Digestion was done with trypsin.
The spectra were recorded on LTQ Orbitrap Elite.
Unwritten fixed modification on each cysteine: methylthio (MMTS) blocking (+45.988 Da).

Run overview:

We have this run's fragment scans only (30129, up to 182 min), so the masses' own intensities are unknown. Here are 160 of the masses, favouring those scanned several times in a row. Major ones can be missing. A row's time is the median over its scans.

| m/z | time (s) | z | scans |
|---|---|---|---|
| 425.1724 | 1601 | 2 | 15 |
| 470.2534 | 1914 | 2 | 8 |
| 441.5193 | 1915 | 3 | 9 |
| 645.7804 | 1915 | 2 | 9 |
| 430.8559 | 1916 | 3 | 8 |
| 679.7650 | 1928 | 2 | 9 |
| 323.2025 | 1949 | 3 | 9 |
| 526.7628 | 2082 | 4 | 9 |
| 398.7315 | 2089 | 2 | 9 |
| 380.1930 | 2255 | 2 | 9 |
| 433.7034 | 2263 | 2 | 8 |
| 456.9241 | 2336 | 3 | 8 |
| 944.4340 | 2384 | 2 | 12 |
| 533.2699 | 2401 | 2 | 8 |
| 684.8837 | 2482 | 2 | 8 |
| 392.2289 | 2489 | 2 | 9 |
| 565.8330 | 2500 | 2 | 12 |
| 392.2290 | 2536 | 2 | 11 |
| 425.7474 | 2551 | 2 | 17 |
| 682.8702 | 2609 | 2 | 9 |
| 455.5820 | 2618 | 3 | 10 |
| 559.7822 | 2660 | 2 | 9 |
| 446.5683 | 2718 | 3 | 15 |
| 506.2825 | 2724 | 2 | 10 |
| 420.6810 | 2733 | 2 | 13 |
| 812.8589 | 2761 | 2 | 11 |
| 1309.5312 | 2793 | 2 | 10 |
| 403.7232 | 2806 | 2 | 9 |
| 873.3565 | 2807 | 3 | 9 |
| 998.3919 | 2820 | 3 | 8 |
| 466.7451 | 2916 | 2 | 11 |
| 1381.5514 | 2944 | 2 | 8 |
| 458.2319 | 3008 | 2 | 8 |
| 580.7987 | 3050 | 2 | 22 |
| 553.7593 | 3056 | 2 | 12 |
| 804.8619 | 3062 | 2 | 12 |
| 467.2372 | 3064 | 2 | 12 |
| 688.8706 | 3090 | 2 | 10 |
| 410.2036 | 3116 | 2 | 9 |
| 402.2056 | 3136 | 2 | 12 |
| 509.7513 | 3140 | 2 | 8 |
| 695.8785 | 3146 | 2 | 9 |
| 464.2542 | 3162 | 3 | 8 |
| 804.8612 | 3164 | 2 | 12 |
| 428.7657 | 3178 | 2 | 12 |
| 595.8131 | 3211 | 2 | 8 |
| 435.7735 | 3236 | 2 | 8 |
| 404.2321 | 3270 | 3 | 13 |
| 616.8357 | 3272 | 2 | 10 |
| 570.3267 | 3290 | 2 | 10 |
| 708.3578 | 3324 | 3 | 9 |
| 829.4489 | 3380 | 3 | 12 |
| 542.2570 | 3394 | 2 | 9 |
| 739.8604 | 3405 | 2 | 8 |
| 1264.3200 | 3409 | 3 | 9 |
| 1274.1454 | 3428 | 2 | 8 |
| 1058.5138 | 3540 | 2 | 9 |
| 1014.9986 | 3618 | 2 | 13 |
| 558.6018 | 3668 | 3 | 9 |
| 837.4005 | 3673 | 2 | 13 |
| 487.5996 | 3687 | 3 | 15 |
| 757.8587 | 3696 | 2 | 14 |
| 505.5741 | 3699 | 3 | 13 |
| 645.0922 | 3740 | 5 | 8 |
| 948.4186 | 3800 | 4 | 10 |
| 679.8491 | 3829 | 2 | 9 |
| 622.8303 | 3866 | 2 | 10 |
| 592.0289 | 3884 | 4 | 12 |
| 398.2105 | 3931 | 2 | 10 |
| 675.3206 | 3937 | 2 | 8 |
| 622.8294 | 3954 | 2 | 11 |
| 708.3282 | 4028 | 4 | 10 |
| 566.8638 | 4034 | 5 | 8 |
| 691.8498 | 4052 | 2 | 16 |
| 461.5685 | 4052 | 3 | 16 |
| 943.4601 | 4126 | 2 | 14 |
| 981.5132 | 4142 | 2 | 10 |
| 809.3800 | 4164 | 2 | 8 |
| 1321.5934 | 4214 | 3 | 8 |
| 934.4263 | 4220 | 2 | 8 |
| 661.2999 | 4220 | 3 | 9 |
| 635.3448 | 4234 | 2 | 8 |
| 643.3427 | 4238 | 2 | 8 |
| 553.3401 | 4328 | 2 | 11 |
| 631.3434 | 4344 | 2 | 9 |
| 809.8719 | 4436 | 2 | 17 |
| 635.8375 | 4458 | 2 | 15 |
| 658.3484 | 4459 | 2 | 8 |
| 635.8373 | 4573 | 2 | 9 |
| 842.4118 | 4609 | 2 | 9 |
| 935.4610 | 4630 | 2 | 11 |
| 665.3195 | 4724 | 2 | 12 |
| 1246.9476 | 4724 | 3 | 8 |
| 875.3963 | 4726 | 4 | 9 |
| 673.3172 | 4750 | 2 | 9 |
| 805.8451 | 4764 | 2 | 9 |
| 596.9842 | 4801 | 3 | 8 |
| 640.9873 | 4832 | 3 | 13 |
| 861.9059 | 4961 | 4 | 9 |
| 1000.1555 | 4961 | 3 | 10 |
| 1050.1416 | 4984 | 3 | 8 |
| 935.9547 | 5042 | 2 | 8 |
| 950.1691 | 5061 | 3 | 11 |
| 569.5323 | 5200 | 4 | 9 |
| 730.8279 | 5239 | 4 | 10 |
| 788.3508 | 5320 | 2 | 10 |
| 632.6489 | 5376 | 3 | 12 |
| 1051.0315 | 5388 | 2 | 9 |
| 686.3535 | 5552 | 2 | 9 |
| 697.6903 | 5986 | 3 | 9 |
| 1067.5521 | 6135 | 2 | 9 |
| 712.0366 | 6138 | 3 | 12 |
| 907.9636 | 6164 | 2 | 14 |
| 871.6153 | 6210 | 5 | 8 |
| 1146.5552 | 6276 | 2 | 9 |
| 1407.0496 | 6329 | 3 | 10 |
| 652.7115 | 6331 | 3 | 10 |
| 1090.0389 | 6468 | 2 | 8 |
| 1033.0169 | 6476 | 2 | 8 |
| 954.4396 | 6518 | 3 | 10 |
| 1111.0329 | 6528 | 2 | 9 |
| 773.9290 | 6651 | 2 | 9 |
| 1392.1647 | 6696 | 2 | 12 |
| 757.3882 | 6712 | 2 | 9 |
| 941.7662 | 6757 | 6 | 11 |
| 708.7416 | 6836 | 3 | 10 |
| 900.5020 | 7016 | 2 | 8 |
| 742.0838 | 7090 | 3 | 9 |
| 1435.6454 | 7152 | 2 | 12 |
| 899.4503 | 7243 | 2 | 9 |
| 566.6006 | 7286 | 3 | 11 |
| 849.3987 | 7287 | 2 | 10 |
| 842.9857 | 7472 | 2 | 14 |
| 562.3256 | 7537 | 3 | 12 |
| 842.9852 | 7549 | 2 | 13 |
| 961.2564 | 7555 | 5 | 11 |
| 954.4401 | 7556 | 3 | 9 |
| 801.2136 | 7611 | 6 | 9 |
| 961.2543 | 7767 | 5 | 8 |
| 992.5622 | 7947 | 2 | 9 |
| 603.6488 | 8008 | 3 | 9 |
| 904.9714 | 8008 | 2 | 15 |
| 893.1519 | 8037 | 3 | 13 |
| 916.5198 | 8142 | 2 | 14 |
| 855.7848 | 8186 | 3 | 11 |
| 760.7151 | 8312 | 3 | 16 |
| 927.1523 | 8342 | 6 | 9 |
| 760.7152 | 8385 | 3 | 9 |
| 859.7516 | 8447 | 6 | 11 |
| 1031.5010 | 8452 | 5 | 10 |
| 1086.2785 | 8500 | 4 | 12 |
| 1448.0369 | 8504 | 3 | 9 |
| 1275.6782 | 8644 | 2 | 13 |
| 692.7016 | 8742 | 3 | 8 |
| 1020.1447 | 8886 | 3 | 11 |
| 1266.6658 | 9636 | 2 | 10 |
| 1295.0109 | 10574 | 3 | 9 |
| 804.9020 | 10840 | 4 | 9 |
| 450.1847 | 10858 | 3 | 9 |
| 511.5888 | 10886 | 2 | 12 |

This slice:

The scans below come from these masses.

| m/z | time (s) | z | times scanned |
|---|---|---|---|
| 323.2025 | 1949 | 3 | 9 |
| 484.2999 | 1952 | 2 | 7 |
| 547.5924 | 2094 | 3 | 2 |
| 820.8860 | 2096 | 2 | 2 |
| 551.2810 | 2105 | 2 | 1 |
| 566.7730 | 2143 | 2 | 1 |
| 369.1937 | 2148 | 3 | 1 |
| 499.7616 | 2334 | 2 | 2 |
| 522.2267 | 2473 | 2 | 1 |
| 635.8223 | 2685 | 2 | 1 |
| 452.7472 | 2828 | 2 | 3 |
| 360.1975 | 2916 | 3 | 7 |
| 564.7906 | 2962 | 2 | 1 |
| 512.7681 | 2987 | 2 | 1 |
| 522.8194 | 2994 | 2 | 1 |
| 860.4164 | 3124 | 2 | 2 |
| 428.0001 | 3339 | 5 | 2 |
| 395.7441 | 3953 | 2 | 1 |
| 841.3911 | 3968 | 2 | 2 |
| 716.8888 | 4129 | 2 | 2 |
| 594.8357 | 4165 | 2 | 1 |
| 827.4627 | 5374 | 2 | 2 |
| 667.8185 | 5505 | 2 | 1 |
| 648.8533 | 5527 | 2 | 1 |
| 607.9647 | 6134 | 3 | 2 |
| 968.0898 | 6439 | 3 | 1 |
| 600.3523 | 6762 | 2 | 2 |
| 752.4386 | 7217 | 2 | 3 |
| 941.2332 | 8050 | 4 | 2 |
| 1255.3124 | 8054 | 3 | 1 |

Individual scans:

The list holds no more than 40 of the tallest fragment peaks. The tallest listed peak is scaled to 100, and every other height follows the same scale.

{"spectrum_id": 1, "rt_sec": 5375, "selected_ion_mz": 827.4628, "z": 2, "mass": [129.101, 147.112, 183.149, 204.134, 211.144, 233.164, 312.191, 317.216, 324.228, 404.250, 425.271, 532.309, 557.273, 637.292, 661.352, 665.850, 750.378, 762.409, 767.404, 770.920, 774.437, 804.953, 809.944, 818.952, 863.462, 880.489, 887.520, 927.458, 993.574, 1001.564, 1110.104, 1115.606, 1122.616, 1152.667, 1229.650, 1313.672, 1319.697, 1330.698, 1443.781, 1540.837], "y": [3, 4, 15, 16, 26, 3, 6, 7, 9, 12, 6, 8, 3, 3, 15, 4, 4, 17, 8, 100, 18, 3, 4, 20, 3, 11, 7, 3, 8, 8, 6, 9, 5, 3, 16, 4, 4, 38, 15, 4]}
Best hit: none found

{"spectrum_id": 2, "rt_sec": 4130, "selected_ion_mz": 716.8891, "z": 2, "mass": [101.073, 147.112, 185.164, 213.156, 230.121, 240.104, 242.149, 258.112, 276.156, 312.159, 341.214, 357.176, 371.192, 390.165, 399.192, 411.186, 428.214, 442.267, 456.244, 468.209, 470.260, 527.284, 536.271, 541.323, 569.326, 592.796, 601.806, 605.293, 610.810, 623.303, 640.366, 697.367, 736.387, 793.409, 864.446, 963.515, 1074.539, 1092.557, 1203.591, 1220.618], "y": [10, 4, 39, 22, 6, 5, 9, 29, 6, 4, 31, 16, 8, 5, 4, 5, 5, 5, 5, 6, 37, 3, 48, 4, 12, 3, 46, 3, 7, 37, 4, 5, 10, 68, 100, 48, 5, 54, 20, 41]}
Best hit: VIQEVAGLSPYEK
Conf.: very strong
Assignments:
y8: 864.45
y7: 793.41
y10: 1092.56
y9: 963.52
y4: 536.27
y11-H2O++: 601.81
y11: 1220.62
a2: 185.16
y5: 623.30
b4: 470.26
b3: 341.21
y11-NH3: 1203.59
QEV internal: 357.18
b5: 569.33
y6: 736.39
IQ internal: 242.15
IQE internal: 371.19
y11++: 610.81
y2: 276.16
y10-H2O: 1074.54
PYE internal: 390.17
a4: 442.27
QEVA internal: 428.21
b6: 640.37
y1: 147.11
y5-H2O: 605.29

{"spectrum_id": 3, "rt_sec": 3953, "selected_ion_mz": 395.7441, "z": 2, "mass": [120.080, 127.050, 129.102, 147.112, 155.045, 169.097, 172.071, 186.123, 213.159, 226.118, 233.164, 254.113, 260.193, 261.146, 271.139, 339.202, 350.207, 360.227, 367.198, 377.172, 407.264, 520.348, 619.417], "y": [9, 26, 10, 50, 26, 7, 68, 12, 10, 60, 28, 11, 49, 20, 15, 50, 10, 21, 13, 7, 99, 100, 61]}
Best hit: GNVLFIK
Conf.: very strong
Assignments:
y4: 520.35
y3: 407.26
b2: 172.07
y5: 619.42
y1: 147.11
y2: 260.19
b2-NH3: 155.05
VLF internal: 360.23
b3: 271.14
b4-NH3: 367.20
b3-NH3: 254.11
y1-H2O: 129.10
VL internal: 213.16
immonium F: 120.08

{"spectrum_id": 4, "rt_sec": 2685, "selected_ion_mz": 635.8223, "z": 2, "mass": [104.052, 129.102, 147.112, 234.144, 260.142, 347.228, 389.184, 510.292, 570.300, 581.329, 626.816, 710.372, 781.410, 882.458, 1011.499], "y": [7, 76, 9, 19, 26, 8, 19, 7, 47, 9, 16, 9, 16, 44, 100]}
Best hit: MKETAEAYLSK
Conf.: very strong
Assignments:
y9: 1011.50
y1-H2O: 129.10
y10++: 570.30
y8: 882.46
b2: 260.14
y2: 234.14
b3: 389.18
y7: 781.41
parent-H2O++: 626.82
y5: 581.33
y1: 147.11
y6: 710.37
y3: 347.23
y4: 510.29
immonium M: 104.05

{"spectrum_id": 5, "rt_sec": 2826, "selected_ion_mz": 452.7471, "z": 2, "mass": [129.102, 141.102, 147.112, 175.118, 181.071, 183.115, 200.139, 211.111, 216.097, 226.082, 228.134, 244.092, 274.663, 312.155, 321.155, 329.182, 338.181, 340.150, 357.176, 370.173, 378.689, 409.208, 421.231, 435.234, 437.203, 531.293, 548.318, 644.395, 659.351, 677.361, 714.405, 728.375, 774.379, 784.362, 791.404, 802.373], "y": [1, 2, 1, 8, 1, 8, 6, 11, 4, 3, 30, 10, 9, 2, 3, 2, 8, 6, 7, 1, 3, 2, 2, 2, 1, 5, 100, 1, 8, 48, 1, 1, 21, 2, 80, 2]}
Best hit: INEPLYR
Conf.: strong
Assignments:
y4: 548.32
y6: 791.40
y5: 677.36
b2: 228.13
y6-NH3: 774.38
NE internal: 244.09
y4++: 274.66
y2: 338.18
y1: 175.12
y5-H2O: 659.35
b3: 357.18
b3-NH3: 340.15
a2: 200.14
y4-NH3: 531.29
NE-CO internal: 216.10
NE-H2O internal: 226.08
y2-NH3: 321.16
a3: 329.18
b4-NH3: 437.20

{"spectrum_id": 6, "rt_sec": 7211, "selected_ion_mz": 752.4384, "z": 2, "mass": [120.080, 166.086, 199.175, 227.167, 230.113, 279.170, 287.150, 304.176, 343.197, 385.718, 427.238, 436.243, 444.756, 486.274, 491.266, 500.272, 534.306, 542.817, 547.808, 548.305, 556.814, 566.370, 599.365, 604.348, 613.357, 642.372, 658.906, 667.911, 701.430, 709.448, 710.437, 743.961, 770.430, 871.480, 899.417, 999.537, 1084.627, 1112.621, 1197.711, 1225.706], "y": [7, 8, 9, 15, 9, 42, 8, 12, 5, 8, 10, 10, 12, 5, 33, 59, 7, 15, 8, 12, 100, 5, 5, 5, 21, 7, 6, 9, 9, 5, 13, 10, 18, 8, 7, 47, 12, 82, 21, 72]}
Best hit: FRPQLQTQLILF
Conf.: very strong
Assignments:
b9++: 556.81
b9: 1112.62
b10: 1225.71
b8++: 500.27
b8: 999.54
y2: 279.17
b8-H2O++: 491.27
a10: 1197.71
b10++: 613.36
b6: 770.43
b2: 304.18
b9-NH3++: 548.31
a9: 1084.63
b7-H2O++: 427.24
b7++: 436.24
QT internal: 230.11
b6++: 385.72
b7: 871.48
b2-NH3: 287.15
b9-H2O++: 547.81
y1: 166.09
immonium F: 120.08
b5: 642.37
LQT internal: 343.20
b10-H2O++: 604.35

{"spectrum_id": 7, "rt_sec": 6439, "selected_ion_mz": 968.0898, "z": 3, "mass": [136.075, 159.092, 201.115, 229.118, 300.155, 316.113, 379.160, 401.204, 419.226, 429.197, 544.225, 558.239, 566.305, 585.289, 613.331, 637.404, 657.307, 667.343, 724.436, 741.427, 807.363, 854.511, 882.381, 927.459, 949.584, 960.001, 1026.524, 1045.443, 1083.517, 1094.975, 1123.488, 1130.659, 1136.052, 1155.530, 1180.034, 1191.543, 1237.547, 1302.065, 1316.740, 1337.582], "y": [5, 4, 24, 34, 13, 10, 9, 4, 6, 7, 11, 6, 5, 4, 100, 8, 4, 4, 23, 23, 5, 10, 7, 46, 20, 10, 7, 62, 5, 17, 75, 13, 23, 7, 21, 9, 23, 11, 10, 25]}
Best hit: VEAEDVGVYYCAHNLELPYTFGGGTK with an aluminium ion in place of three protons (+23.958 Da) (unlocalised)
Conf.: weak
Assignments:
y9: 927.46
b2: 229.12
y24++: 1337.58
y22++: 1237.55
y21++: 1180.03
b3: 300.16
y23++: 1302.07
b5: 544.23
AED internal: 316.11
b4: 429.20
y5: 419.23
immonium Y: 136.08
y7: 667.34
a4: 401.20

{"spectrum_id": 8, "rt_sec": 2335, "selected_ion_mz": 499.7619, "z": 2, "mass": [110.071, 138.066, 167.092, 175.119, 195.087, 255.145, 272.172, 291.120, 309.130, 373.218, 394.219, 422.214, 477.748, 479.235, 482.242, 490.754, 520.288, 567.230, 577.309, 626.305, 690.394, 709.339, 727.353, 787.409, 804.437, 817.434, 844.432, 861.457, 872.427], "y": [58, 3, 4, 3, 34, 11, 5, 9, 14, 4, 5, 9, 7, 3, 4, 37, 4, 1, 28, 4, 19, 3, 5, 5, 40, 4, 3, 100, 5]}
Best hit: HGNLGFTPR
Conf.: very strong
Assignments:
y8: 861.46
immonium H: 110.07
y7: 804.44
parent-H2O++: 490.75
b2: 195.09
y5: 577.31
y6: 690.39
b3: 309.13
y2-NH3: 255.15
b3-H2O: 291.12
b4: 422.21
a4: 394.22
y2: 272.17
y7-NH3: 787.41
b7: 727.35
a2: 167.09
y4: 520.29
y3: 373.22
b6: 626.31
y8-NH3: 844.43
b7-H2O: 709.34
b5: 479.24
y1: 175.12

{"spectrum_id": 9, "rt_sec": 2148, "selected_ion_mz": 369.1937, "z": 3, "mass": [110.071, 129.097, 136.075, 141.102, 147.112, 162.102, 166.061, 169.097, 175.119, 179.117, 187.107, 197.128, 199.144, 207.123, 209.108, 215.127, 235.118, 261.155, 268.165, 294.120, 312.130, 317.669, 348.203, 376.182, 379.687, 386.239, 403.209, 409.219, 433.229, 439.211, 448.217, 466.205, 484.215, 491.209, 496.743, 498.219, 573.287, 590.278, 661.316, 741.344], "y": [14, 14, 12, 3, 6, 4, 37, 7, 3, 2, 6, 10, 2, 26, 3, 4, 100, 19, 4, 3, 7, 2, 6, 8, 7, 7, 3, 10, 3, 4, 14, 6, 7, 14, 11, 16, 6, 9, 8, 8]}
Best hit: IPHPAVDDNK
Conf.: very strong
Assignments:
y2: 261.16
PAVDD internal: 498.22
immonium H: 110.07
y4: 491.21
y8++: 448.22
y9++: 496.74
y5: 590.28
y6: 661.32
y3: 376.18
y7-NH3: 741.34
y7++: 379.69
y1: 147.11
b3: 348.20
y8-H2O++: 439.21
PAV internal: 268.17
PHPA internal: 403.21

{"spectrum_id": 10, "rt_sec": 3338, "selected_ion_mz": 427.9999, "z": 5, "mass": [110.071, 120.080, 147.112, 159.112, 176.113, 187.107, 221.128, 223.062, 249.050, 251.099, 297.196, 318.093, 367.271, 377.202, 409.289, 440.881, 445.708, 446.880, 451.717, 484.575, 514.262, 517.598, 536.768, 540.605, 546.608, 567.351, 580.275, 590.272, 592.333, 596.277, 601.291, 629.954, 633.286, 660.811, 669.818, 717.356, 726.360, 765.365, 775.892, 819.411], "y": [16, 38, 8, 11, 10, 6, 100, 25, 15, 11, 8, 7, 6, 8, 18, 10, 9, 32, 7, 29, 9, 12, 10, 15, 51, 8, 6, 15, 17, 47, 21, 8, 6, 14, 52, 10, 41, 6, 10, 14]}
Best hit: TFTCSVLHEGLHNHHTEK
Conf.: very strong
Assignments:
a2: 221.13
y11++: 669.82
y14+++: 546.61
y15+++: 596.28
y12++: 726.36
immonium F: 120.08
y11+++: 446.88
y12+++: 484.58
y10++: 601.29
immonium H: 110.07
y14++: 819.41
y11-H2O++: 660.81
y13+++: 517.60
SV-CO internal: 159.11
y13++: 775.89
y12-H2O++: 717.36
y9++: 536.77
y4: 514.26
y3: 377.20
y1: 147.11
y16+++: 629.95
y7++: 451.72
y6: 765.37
SV internal: 187.11

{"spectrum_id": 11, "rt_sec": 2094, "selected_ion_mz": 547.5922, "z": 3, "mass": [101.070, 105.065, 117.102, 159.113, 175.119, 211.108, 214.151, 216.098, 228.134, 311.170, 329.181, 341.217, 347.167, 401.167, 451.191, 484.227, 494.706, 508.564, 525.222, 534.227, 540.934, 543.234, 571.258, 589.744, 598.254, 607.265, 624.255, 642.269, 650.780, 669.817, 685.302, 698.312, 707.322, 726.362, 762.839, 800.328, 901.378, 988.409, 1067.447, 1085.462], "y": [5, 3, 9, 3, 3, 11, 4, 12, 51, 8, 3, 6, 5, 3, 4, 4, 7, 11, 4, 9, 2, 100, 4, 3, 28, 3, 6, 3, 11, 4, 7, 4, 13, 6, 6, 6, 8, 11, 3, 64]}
Best hit: VQISQPSTDNSHGDR
Conf.: very strong
Assignments:
y10++: 543.23
y10: 1085.46
b2: 228.13
y11-H2O++: 598.25
y13++: 707.32
SQ internal: 216.10
y12++: 650.78
b2-NH3: 211.11
y9: 988.41
y10-H2O++: 534.23
y8: 901.38
QIS-H2O internal: 311.17
y9++: 494.71
y6: 685.30
y7: 800.33
y14-NH3++: 762.84
b3: 341.22
immonium Q: 101.07
y3: 347.17
y4: 484.23
y8++: 451.19
y5: 571.26
y13-H2O++: 698.31
y11++: 607.27
y10-H2O: 1067.45
y12-NH3++: 642.27
y1: 175.12
QIS internal: 329.18
PSTD internal: 401.17

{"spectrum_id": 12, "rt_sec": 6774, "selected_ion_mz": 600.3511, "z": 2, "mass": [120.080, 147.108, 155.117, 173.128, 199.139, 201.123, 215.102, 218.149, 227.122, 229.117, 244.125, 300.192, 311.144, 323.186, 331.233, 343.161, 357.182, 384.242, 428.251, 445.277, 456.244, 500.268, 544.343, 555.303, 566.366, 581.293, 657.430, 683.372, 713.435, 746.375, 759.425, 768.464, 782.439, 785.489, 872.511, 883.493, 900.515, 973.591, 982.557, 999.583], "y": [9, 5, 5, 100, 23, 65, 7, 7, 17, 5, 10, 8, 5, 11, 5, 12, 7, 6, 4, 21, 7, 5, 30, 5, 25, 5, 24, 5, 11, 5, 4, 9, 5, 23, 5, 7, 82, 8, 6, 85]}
Best hit: SIVDQIVNLAK
Conf.: very strong
Assignments:
a2: 173.13
y9: 999.58
y8: 900.52
b2: 201.12
y5: 544.34
y6: 657.43
y7: 785.49
y4: 445.28
VDQ internal: 343.16
y7-NH3: 768.46
b3: 300.19
IVDQ internal: 456.24
y2: 218.15
y8-NH3: 883.49
VD internal: 215.10
b9: 982.56
y3: 331.23
y4-NH3: 428.25

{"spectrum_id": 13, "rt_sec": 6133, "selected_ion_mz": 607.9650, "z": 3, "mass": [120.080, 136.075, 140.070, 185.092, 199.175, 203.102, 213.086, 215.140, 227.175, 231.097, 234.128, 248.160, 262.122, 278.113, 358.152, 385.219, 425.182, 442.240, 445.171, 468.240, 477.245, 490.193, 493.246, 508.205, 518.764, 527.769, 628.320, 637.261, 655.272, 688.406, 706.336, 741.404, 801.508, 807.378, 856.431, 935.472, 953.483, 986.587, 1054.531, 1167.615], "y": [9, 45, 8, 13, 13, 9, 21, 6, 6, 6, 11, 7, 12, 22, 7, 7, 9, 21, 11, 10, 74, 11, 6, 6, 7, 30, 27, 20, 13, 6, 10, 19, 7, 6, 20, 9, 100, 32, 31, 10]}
Best hit: ETYNFLTPDLWGHTK
Conf.: very strong
Assignments:
y8: 953.48
y8++: 477.25
immonium Y: 136.08
y9: 1054.53
y9++: 527.77
y5: 628.32
YN internal: 278.11
b2-H2O: 213.09
y4: 442.24
y7: 856.43
b5-H2O: 637.26
y6: 741.40
b5: 655.27
b4-H2O: 490.19
y10: 1167.62
y8-H2O++: 468.24
immonium F: 120.08
a2: 203.10
y8-H2O: 935.47
YNF internal: 425.18
y9-H2O++: 518.76
y3: 385.22
y2: 248.16
b2: 231.10
b4: 508.21
LT internal: 215.14

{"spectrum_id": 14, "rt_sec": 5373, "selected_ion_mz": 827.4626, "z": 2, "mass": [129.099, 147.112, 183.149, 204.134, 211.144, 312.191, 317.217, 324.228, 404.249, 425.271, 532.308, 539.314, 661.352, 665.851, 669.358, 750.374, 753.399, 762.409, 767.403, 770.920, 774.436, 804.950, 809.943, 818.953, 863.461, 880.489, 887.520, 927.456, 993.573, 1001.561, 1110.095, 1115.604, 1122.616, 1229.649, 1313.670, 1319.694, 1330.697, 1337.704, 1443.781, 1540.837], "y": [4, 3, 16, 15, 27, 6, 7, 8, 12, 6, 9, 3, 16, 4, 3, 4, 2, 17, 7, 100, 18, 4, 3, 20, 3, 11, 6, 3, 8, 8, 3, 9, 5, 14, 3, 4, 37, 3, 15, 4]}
Best hit: no peptide assigned

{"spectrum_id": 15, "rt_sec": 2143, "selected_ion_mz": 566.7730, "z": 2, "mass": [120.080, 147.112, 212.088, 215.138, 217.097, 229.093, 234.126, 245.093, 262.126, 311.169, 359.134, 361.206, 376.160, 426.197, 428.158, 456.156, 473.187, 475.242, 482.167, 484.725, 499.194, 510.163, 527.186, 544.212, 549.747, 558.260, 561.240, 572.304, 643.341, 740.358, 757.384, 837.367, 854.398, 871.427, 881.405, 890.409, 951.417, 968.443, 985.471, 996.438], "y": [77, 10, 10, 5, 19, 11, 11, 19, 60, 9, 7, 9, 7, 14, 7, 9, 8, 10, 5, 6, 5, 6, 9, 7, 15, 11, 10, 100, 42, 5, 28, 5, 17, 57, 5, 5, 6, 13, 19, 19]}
Best hit: FNNNAPNVDK
Conf.: very strong
Assignments:
y5: 572.30
immonium F: 120.08
y8: 871.43
y6: 643.34
y7: 757.38
y9: 985.47
b2-NH3: 245.09
y8-NH3: 854.40
PNVD internal: 426.20
y9-NH3: 968.44
parent-NH3++: 558.26
a2: 234.13
NN internal: 229.09
y1: 147.11
b5: 561.24
PNV internal: 311.17
y3: 361.21
b5-NH3: 544.21
b3-NH3: 359.13
b3: 376.16
y9-NH3++: 484.73
y7-NH3: 740.36

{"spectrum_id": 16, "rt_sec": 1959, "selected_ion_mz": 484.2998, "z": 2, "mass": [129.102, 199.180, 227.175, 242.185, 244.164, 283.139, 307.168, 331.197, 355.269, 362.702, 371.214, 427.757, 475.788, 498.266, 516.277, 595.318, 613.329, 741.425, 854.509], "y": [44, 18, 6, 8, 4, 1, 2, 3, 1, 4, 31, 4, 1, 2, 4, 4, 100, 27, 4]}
Best hit: IIKHSELK
Conf.: weak
Other contenders: KILESLHK, very weak
Another sequence also explains some of the peaks.
Assignments for the first candidate:
y5: 613.33
y1-H2O: 129.10
y6++: 371.21
y6: 741.43
a2: 199.18
y2-H2O: 242.19
b2: 227.18
y6-NH3++: 362.70
y7: 854.51
y7++: 427.76
y5-H2O: 595.32
y5++: 307.17
b3: 355.27
parent-NH3++: 475.79

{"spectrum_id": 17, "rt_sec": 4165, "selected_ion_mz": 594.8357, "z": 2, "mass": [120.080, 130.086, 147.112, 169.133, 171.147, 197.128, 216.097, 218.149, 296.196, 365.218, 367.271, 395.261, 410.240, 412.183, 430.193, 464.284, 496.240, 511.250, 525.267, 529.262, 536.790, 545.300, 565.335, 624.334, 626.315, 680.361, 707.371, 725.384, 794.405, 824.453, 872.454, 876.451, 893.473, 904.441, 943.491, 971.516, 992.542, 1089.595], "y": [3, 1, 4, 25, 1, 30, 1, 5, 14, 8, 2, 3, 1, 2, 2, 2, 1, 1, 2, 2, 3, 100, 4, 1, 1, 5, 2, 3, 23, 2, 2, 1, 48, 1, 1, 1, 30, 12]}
Best hit: VPVVVCKDRK
Conf.: strong
Assignments:
y9++: 545.30
y7: 893.47
y8: 992.54
b2: 197.13
a2: 169.13
y6: 794.41
b3: 296.20
y9: 1089.60
y1: 147.11
y9-NH3++: 536.79
b4: 395.26
a4: 367.27
y1-NH3: 130.09
y7-NH3: 876.45

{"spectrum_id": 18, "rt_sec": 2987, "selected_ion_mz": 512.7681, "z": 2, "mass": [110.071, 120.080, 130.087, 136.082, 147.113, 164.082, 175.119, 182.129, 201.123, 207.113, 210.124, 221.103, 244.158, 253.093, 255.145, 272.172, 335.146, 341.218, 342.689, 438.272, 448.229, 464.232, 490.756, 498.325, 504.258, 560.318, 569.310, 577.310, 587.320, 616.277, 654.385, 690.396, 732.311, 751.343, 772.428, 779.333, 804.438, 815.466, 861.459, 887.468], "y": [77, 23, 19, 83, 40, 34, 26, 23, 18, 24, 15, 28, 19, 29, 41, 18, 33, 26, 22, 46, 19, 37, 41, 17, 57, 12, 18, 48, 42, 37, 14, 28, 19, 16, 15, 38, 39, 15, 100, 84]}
Relative to scan 8, the neutral mass is about 26.01 Da heavier. Recurring here: that scan's y1, y2, y5, y6, y7 and y8. Shifted by that mass: scan 8's b2 to 221.10, b3 to 335.15, b4 to 448.23.
Best hit: (+26)-HGNLGFTPR
Conf.: strong
Assignments:
y8: 861.46
immonium H: 110.07
parent-NH3++: 504.26
y5: 577.31
y2-NH3: 255.15
y7: 804.44
b1: 164.08
b3: 335.15
b2: 221.10
y6: 690.40
y1: 175.12
immonium F: 120.08
b4: 448.23
y2: 272.17

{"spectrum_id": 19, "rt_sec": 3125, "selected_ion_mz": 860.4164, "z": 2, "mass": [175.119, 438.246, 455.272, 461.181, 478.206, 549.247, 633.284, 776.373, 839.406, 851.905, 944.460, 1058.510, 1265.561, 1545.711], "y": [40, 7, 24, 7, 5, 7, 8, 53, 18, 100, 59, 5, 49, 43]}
Best hit: LANRPNYDNIAMGDR
Conf.: strong
Assignments:
parent-NH3++: 851.91
b8: 944.46
y7: 776.37
y11: 1265.56
b14: 1545.71
y1: 175.12
b4: 455.27
y11++: 633.28
y4-NH3: 461.18
b4-NH3: 438.25
y5: 549.25
b9: 1058.51
y4: 478.21

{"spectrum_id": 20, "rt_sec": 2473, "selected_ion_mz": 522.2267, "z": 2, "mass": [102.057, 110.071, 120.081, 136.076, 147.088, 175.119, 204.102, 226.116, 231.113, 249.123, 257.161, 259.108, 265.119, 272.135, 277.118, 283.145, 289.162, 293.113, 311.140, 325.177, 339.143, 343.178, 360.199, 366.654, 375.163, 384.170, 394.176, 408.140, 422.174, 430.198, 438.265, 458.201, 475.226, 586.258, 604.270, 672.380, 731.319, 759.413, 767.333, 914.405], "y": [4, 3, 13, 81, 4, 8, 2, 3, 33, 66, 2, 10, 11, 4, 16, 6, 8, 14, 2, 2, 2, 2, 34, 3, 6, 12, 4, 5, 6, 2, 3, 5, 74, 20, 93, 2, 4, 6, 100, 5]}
Best hit: EFYEDANR
Conf.: very strong
Assignments:
y6: 767.33
y5: 604.27
immonium Y: 136.08
y4: 475.23
a2: 249.12
y3: 360.20
y5-H2O: 586.26
b2: 277.12
YE internal: 293.11
immonium F: 120.08
y6++: 384.17
YE-CO internal: 265.12
b2-H2O: 259.11
y2: 289.16
y1: 175.12
FY-CO internal: 283.15
y6-H2O++: 375.16
b3-H2O: 422.17
y7: 914.41
YED internal: 408.14
y4-NH3: 458.20
y2-NH3: 272.14
FY internal: 311.14

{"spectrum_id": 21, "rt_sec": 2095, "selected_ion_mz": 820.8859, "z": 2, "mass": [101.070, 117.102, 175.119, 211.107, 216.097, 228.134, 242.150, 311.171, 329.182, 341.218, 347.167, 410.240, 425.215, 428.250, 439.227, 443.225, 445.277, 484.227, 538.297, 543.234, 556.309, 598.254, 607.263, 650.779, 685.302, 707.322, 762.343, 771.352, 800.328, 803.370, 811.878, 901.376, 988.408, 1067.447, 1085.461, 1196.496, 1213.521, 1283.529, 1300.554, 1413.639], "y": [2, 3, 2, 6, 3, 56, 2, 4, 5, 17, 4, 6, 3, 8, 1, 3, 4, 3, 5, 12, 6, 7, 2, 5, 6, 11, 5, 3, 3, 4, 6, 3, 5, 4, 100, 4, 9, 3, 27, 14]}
Same neutral mass as scan 11, in a different charge state and at about the same time. The peaks in common include that scan's y7, y8, y9, y10, y10++, y11++, y12++ and y13++.
Best hit: VQISQPSTDNSHGDR
Conf.: very strong
Assignments:
y10: 1085.46
b2: 228.13
y12: 1300.55
b3: 341.22
y13: 1413.64
y10++: 543.23
y13++: 707.32
y11: 1213.52
b4: 428.25
y11-H2O++: 598.25
b5: 556.31
parent-H2O++: 811.88
y6: 685.30
b4-H2O: 410.24
b2-NH3: 211.11
y9: 988.41
y12++: 650.78
b5-H2O: 538.30
QIS internal: 329.18
y14-H2O++: 762.34
QIS-H2O internal: 311.17
y10-H2O: 1067.45
y11-NH3: 1196.50
y3: 347.17
y14++: 771.35
y8: 901.38
y12-NH3: 1283.53
y7: 800.33
SQ internal: 216.10
y4: 484.23
y1: 175.12
y11++: 607.26
QI internal: 242.15
immonium Q: 101.07

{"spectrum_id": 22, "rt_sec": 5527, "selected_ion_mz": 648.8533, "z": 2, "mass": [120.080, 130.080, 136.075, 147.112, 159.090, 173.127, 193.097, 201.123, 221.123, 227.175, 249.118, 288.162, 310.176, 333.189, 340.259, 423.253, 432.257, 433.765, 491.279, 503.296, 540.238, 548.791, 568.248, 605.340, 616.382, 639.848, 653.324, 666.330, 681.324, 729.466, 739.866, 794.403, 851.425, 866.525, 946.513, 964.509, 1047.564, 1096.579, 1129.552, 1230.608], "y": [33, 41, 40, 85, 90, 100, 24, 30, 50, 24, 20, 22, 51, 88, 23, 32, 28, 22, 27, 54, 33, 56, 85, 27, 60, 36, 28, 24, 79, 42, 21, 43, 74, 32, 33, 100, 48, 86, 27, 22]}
Best hit: SLDDHIIGLWK
Conf.: very strong
Assignments:
a2: 173.13
b9: 964.51
immonium W: 159.09
y2: 333.19
y9: 1096.58
y1: 147.11
b6: 681.32
b8: 851.43
y5: 616.38
y9++: 548.79
y4: 503.30
b7: 794.40
y6: 729.47
parent-H2O++: 639.85
y7: 866.53
b2: 201.12
a6: 653.32
y10++: 605.34
y8++: 491.28
II internal: 227.18
y7++: 433.77

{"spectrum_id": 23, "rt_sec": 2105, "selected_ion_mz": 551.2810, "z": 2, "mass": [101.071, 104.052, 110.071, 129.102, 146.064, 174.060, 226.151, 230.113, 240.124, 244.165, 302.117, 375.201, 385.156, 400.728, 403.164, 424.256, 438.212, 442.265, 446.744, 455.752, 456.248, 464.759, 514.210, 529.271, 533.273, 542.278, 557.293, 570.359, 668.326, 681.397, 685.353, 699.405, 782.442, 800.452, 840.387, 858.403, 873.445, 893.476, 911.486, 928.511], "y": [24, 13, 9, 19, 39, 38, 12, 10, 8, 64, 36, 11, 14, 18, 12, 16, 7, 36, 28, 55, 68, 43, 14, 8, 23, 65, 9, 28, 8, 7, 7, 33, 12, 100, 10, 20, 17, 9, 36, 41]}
Best hit: (ac)-MQTEKPTPK
Conf.: strong
Assignments:
y7: 800.45
y8-NH3++: 456.25
parent-H2O++: 542.28
y2: 244.17
y8-H2O++: 455.75
y8++: 464.76
y8: 928.51
a1: 146.06
b1: 174.06
y4: 442.27
b2: 302.12
y8-NH3: 911.49
y6: 699.41
y5: 570.36
immonium Q: 101.07
b7: 858.40
y1-H2O: 129.10
y7++: 400.73
y4-H2O: 424.26
b3-H2O: 385.16
immonium M: 104.05
b3: 403.16
y7-H2O: 782.44
QT internal: 230.11
b7-H2O: 840.39
y6-H2O: 681.40

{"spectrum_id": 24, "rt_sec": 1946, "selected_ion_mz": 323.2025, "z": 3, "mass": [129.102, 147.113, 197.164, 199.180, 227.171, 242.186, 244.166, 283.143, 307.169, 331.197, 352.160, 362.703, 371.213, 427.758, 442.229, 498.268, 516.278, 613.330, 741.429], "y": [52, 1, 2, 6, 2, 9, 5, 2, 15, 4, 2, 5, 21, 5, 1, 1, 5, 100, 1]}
Best hit: IIKHSELK
Conf.: strong
Assignments:
y5: 613.33
y1-H2O: 129.10
y6++: 371.21
y5++: 307.17
y2-H2O: 242.19
a2: 199.18
y6-NH3++: 362.70
y7++: 427.76
y6: 741.43
y1: 147.11

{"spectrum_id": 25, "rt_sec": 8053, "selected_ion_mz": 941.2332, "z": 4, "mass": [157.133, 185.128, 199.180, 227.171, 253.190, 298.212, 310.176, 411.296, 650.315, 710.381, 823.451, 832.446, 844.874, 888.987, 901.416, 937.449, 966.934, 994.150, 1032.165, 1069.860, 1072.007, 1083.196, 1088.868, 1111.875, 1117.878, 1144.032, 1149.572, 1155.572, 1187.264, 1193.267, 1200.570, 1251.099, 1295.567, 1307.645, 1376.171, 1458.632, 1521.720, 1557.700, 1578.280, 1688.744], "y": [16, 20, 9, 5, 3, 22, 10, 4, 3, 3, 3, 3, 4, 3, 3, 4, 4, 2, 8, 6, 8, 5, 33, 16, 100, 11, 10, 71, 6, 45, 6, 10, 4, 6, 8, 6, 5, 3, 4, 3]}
Best hit: AIIISGLNTQHLTLGSPIMIMVYNEDMRPQDYK
Conf.: very strong
Assignments:
y29+++: 1117.88
y30+++: 1155.57
y31+++: 1193.27
y28+++: 1088.87
b3: 298.21
b2: 185.13
a2: 157.13
y19++: 1144.03
y2: 310.18
y21++: 1251.10
y23++: 1376.17
y26+++: 1032.17
y17++: 1072.01
y11: 1458.63
y22++: 1307.65
y20++: 1200.57
y27+++: 1069.86
y15++: 966.93
b4: 411.30
y10: 1295.57
y13++: 844.87
y7: 937.45
y12: 1557.70
y14++: 901.42
y13: 1688.74
y5: 650.32
y25+++: 994.15

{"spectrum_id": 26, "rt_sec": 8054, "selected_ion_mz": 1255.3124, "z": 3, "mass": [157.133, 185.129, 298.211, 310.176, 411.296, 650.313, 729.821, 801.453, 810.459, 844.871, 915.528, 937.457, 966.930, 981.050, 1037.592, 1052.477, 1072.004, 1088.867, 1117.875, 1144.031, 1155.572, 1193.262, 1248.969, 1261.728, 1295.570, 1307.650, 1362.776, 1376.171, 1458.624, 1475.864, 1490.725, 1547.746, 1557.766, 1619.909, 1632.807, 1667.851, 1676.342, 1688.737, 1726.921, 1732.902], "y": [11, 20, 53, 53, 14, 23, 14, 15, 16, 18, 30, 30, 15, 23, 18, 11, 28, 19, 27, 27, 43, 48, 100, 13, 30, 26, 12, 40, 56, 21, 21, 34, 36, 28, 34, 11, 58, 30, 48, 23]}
Best hit: AIIISGLNTQHLTLGSPIMIMVYNEDMRPQDYK as its M+2 isotope
Conf.: very strong
Assignments:
parent-NH3+++: 1248.97
y11: 1458.62
b3: 298.21
y2: 310.18
y31+++: 1193.26
y30+++: 1155.57
y23++: 1376.17
y26++: 1547.75
y28++: 1632.81
b18++: 915.53
y13: 1688.74
y10: 1295.57
y7: 937.46
y17++: 1072.00
b16: 1619.91
y19++: 1144.03
y22++: 1307.65
b19++: 981.05
y5: 650.31
y25++: 1490.73
b14: 1475.86
b2: 185.13
y13++: 844.87
b20++: 1037.59
b16++: 810.46
b16-H2O++: 801.45
y15++: 966.93
y11++: 729.82
b4: 411.30
b12: 1261.73
b13: 1362.78
a2: 157.13
y8: 1052.48

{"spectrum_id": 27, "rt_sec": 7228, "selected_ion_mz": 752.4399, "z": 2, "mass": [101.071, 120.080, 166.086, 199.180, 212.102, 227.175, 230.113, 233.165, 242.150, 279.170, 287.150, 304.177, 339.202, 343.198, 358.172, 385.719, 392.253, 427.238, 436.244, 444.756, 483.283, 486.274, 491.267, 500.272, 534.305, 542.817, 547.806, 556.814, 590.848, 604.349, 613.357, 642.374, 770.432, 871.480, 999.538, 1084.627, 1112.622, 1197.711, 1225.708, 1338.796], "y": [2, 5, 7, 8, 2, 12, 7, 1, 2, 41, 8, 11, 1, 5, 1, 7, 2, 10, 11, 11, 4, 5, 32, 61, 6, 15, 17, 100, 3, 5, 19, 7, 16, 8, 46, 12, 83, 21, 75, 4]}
Same precursor as scan 6 and at about the same time. Shared peaks include that scan's b8, b8++, b9, b9++, b10, b10++, y1 and y2.
Best hit: FRPQLQTQLILF
Conf.: very strong
Assignments:
b9++: 556.81
b9: 1112.62
b10: 1225.71
b8++: 500.27
b8: 999.54
y2: 279.17
b8-H2O++: 491.27
a10: 1197.71
b10++: 613.36
b9-H2O++: 547.81
b6: 770.43
a9: 1084.63
LI internal: 227.18
b2: 304.18
b7++: 436.24
b7-H2O++: 427.24
b7: 871.48
LI-CO internal: 199.18
b2-NH3: 287.15
QT internal: 230.11
y1: 166.09
b5: 642.37
b6++: 385.72
b10-H2O++: 604.35
immonium F: 120.08
LQT internal: 343.20
b11: 1338.80
QL internal: 242.15
y3: 392.25
QT-H2O internal: 212.10
immonium Q: 101.07
QTQ internal: 358.17
PQL internal: 339.20

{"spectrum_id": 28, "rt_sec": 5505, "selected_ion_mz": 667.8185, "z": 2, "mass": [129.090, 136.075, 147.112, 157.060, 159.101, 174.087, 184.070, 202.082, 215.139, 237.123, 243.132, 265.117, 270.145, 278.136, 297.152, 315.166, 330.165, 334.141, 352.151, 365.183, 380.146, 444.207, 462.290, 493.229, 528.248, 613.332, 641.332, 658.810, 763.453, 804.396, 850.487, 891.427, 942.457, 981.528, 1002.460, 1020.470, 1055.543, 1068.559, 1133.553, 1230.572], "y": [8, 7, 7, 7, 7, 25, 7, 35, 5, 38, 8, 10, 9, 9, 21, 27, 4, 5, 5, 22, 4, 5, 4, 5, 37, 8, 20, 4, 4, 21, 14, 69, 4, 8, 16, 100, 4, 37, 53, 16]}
Best hit: NSLESYIYSMK
Conf.: very strong
Assignments:
y8: 1020.47
y7: 891.43
y9: 1133.55
y4: 528.25
b2: 202.08
b3: 315.17
a2: 174.09
y3: 365.18
b3-H2O: 297.15
y6: 804.40
y5: 641.33
y8-H2O: 1002.46
LE internal: 243.13
b2-H2O: 184.07
immonium Y: 136.08
y1: 147.11
b4: 444.21
LESY internal: 493.23
LE-CO internal: 215.14
ESY internal: 380.15
parent-H2O++: 658.81
SLE internal: 330.17

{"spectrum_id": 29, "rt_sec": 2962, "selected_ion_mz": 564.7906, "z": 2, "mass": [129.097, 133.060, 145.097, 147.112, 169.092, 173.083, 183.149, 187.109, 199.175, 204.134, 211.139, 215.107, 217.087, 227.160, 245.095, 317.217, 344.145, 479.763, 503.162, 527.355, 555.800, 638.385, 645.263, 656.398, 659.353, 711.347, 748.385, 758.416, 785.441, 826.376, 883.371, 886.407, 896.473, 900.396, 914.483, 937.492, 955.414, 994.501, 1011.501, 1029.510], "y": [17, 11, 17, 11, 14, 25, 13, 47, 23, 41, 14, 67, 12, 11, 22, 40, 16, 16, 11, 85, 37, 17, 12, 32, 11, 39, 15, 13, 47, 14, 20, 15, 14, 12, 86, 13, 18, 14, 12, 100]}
Best hit: VDEEEPIIGK
Conf.: very strong
Assignments:
y9: 1029.51
y8: 914.48
y5: 527.36
a2: 187.11
y7: 785.44
y2: 204.13
y3: 317.22
y6: 656.40
y6-H2O: 638.39
b3: 344.15
y8-H2O: 896.47
y9-H2O: 1011.50
y1: 147.11
DEEE internal: 503.16

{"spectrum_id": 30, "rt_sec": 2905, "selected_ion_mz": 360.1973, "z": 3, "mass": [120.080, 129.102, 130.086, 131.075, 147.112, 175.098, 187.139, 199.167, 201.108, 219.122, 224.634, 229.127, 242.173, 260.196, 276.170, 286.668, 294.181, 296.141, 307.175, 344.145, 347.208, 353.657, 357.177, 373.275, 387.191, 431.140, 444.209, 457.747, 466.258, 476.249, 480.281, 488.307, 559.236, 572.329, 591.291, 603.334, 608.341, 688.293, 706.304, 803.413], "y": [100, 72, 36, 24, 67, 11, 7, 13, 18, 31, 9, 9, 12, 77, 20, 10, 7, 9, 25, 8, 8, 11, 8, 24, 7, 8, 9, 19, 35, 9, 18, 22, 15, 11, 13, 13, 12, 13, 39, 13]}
Best hit: FKAEDDIIK
Conf.: very strong
Assignments:
immonium F: 120.08
y2: 260.20
y1-H2O: 129.10
y1: 147.11
b6: 706.30
y1-NH3: 130.09
y8++: 466.26
y4: 488.31
b2: 276.17
y8-NH3++: 457.75
y7: 803.41
b6-H2O: 688.29
y5: 603.33
b6++: 353.66
b5++: 296.14
b4: 476.25
KAED internal: 444.21
AEDD internal: 431.14
b3: 347.21
DDI internal: 344.15

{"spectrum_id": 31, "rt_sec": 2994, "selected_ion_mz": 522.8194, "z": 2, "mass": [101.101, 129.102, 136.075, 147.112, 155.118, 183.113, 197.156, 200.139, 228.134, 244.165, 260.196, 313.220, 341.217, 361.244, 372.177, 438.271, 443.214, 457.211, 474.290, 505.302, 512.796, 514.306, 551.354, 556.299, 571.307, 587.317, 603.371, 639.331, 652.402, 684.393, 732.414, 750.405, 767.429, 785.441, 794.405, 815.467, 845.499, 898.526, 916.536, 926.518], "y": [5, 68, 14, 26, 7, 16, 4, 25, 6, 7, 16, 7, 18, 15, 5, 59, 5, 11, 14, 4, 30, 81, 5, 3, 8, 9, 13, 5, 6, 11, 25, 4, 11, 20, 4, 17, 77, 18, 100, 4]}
Best hit: KALEEITLK
Conf.: very strong
Assignments:
y8: 916.54
parent-NH3++: 514.31
y7: 845.50
y1-H2O: 129.10
y1: 147.11
y6: 732.41
b2: 200.14
b7: 785.44
b8: 898.53
y2: 260.20
b2-NH3: 183.11
y3: 361.24
y5: 603.37
b7-H2O: 767.43
b6: 684.39
b5: 571.31
b3: 313.22
ALEE internal: 443.21
LEE internal: 372.18

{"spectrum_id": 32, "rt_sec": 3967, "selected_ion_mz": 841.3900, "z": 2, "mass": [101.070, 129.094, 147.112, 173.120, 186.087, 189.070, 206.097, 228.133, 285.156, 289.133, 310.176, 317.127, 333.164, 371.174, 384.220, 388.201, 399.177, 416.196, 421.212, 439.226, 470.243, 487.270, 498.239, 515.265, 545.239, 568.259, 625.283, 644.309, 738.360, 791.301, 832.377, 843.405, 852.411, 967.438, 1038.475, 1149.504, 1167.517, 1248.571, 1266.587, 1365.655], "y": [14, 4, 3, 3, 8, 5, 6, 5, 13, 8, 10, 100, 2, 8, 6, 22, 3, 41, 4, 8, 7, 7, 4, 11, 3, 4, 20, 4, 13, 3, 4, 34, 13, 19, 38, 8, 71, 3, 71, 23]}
Best hit: unknown

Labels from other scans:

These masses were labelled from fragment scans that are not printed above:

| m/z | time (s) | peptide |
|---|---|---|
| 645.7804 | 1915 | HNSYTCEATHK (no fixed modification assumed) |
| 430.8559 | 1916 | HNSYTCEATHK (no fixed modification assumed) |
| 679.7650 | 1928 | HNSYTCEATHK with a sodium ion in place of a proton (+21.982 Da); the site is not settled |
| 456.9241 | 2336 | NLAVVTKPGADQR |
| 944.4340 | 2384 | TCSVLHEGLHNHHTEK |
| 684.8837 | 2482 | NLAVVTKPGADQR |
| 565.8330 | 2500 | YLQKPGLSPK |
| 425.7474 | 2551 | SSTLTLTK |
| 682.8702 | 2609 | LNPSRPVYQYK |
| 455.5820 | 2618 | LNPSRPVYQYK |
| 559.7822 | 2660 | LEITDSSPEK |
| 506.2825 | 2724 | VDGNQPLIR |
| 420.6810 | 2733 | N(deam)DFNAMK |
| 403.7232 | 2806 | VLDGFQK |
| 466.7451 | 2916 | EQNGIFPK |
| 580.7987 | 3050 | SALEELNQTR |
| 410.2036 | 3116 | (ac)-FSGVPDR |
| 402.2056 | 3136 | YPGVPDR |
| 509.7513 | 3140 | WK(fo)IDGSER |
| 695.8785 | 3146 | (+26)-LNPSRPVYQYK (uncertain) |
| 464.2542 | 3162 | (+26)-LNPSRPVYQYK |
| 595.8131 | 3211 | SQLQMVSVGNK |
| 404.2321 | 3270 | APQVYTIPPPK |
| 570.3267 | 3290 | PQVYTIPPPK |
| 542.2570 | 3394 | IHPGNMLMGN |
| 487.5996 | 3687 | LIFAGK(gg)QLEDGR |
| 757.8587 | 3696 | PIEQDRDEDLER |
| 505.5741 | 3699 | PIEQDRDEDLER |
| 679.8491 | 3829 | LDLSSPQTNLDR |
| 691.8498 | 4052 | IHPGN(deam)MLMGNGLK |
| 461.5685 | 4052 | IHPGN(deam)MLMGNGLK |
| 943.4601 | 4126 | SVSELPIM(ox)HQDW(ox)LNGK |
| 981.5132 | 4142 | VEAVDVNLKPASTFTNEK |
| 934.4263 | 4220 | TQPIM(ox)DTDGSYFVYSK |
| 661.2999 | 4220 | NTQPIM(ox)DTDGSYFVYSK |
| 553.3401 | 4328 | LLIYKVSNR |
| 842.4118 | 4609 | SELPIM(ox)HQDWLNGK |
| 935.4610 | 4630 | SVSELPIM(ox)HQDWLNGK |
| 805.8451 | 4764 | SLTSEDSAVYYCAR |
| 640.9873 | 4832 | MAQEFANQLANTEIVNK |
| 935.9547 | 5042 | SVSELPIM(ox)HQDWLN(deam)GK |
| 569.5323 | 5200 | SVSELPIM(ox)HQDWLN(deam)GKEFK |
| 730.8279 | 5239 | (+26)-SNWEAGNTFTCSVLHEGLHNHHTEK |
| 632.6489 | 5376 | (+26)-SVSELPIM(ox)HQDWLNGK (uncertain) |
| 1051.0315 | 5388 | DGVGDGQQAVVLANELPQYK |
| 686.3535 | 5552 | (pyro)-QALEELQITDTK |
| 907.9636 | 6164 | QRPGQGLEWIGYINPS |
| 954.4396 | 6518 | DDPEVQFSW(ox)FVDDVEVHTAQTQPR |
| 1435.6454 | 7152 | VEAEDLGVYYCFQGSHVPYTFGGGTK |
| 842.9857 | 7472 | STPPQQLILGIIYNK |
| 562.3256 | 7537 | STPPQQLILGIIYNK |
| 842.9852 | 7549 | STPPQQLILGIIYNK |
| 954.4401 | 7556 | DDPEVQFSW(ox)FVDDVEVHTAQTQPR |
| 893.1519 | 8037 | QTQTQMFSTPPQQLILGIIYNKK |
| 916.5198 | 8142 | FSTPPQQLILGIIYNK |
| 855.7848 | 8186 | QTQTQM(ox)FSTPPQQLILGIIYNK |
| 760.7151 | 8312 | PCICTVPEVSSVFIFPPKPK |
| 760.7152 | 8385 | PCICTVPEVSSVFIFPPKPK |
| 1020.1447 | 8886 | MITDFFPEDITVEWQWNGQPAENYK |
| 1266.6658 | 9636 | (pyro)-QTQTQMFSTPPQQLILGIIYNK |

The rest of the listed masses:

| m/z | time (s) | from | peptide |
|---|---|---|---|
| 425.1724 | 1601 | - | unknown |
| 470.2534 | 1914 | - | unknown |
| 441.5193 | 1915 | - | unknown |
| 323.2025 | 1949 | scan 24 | IIKHSELK |
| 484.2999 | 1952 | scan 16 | IIKHSELK (only a guess) |
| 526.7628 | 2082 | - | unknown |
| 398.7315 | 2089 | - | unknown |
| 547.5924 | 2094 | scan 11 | VQISQPSTDNSHGDR |
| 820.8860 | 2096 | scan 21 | VQISQPSTDNSHGDR |
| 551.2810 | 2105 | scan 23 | (ac)-MQTEKPTPK |
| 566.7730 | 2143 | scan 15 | FNNNAPNVDK |
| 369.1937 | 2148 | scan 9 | IPHPAVDDNK |
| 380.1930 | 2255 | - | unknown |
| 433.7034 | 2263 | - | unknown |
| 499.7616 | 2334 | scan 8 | HGNLGFTPR |
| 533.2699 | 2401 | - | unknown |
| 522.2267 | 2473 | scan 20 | EFYEDANR |
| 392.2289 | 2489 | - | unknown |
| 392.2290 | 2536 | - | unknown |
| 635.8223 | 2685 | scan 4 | MKETAEAYLSK |
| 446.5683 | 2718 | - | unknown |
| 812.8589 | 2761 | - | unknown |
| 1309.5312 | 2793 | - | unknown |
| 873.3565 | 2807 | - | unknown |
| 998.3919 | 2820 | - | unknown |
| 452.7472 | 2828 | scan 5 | INEPLYR |
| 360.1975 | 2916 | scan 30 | FKAEDDIIK |
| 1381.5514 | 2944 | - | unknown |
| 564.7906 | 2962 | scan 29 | VDEEEPIIGK |
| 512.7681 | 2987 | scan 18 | (+26)-HGNLGFTPR |
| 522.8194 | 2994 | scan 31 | KALEEITLK |
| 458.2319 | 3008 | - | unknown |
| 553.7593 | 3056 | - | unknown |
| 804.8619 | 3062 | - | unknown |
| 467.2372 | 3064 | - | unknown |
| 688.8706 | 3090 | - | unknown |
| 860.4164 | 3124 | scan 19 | LANRPNYDNIAMGDR |
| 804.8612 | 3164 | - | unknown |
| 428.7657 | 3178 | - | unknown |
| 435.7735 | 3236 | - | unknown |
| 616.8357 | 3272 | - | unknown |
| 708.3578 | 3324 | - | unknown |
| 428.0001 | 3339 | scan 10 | TFTCSVLHEGLHNHHTEK |
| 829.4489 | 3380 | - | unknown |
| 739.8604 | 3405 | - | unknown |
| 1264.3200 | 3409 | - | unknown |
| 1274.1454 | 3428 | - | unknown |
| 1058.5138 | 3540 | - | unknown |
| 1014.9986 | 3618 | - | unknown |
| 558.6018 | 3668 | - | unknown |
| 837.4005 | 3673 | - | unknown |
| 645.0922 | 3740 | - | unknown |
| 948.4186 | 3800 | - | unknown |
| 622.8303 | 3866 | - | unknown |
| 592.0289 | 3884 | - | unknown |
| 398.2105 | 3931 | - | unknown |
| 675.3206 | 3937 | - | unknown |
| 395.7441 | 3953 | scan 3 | GNVLFIK |
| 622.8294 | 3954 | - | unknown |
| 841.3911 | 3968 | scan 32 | unknown |
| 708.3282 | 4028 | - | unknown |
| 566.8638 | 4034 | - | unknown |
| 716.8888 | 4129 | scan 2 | VIQEVAGLSPYEK |
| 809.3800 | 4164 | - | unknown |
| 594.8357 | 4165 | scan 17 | VPVVVCKDRK |
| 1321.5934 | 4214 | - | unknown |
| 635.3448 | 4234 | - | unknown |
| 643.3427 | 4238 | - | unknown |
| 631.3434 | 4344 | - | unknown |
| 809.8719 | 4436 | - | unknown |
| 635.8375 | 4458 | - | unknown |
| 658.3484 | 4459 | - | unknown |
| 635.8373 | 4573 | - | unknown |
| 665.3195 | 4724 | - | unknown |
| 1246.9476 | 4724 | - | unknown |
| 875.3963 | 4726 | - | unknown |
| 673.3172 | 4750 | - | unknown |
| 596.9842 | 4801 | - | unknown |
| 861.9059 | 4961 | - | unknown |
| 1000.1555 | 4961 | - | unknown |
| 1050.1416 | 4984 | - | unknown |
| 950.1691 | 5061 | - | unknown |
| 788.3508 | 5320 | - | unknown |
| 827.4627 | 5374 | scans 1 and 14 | unknown |
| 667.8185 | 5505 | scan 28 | NSLESYIYSMK |
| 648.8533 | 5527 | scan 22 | SLDDHIIGLWK |
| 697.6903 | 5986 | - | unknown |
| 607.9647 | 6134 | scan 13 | ETYNFLTPDLWGHTK |
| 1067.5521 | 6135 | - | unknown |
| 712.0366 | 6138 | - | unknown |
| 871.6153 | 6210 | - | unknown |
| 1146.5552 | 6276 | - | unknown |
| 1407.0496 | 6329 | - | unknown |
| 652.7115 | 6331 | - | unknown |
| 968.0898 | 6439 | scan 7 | VEAEDVGVYYCAHNLELPYTFGGGTK + an aluminium ion in place of three protons (+23.958 Da) (site open) (only a guess) |
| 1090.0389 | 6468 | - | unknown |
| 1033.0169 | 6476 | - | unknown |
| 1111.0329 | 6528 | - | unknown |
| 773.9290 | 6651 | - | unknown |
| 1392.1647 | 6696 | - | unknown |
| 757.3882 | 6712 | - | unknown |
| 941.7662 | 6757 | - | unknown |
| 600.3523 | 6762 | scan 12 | SIVDQIVNLAK |
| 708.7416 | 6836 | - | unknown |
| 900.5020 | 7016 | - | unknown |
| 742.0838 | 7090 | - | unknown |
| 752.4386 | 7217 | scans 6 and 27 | FRPQLQTQLILF |
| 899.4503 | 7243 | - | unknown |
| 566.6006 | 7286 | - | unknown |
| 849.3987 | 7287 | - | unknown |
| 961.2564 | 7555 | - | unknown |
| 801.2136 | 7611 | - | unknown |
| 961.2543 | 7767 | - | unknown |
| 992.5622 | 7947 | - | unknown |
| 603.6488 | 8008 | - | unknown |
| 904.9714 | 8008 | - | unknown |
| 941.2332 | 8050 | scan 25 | AIIISGLNTQHLTLGSPIMIMVYNEDMRPQDYK |
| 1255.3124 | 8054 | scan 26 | AIIISGLNTQHLTLGSPIMIMVYNEDMRPQDYK as its M+2 isotope |
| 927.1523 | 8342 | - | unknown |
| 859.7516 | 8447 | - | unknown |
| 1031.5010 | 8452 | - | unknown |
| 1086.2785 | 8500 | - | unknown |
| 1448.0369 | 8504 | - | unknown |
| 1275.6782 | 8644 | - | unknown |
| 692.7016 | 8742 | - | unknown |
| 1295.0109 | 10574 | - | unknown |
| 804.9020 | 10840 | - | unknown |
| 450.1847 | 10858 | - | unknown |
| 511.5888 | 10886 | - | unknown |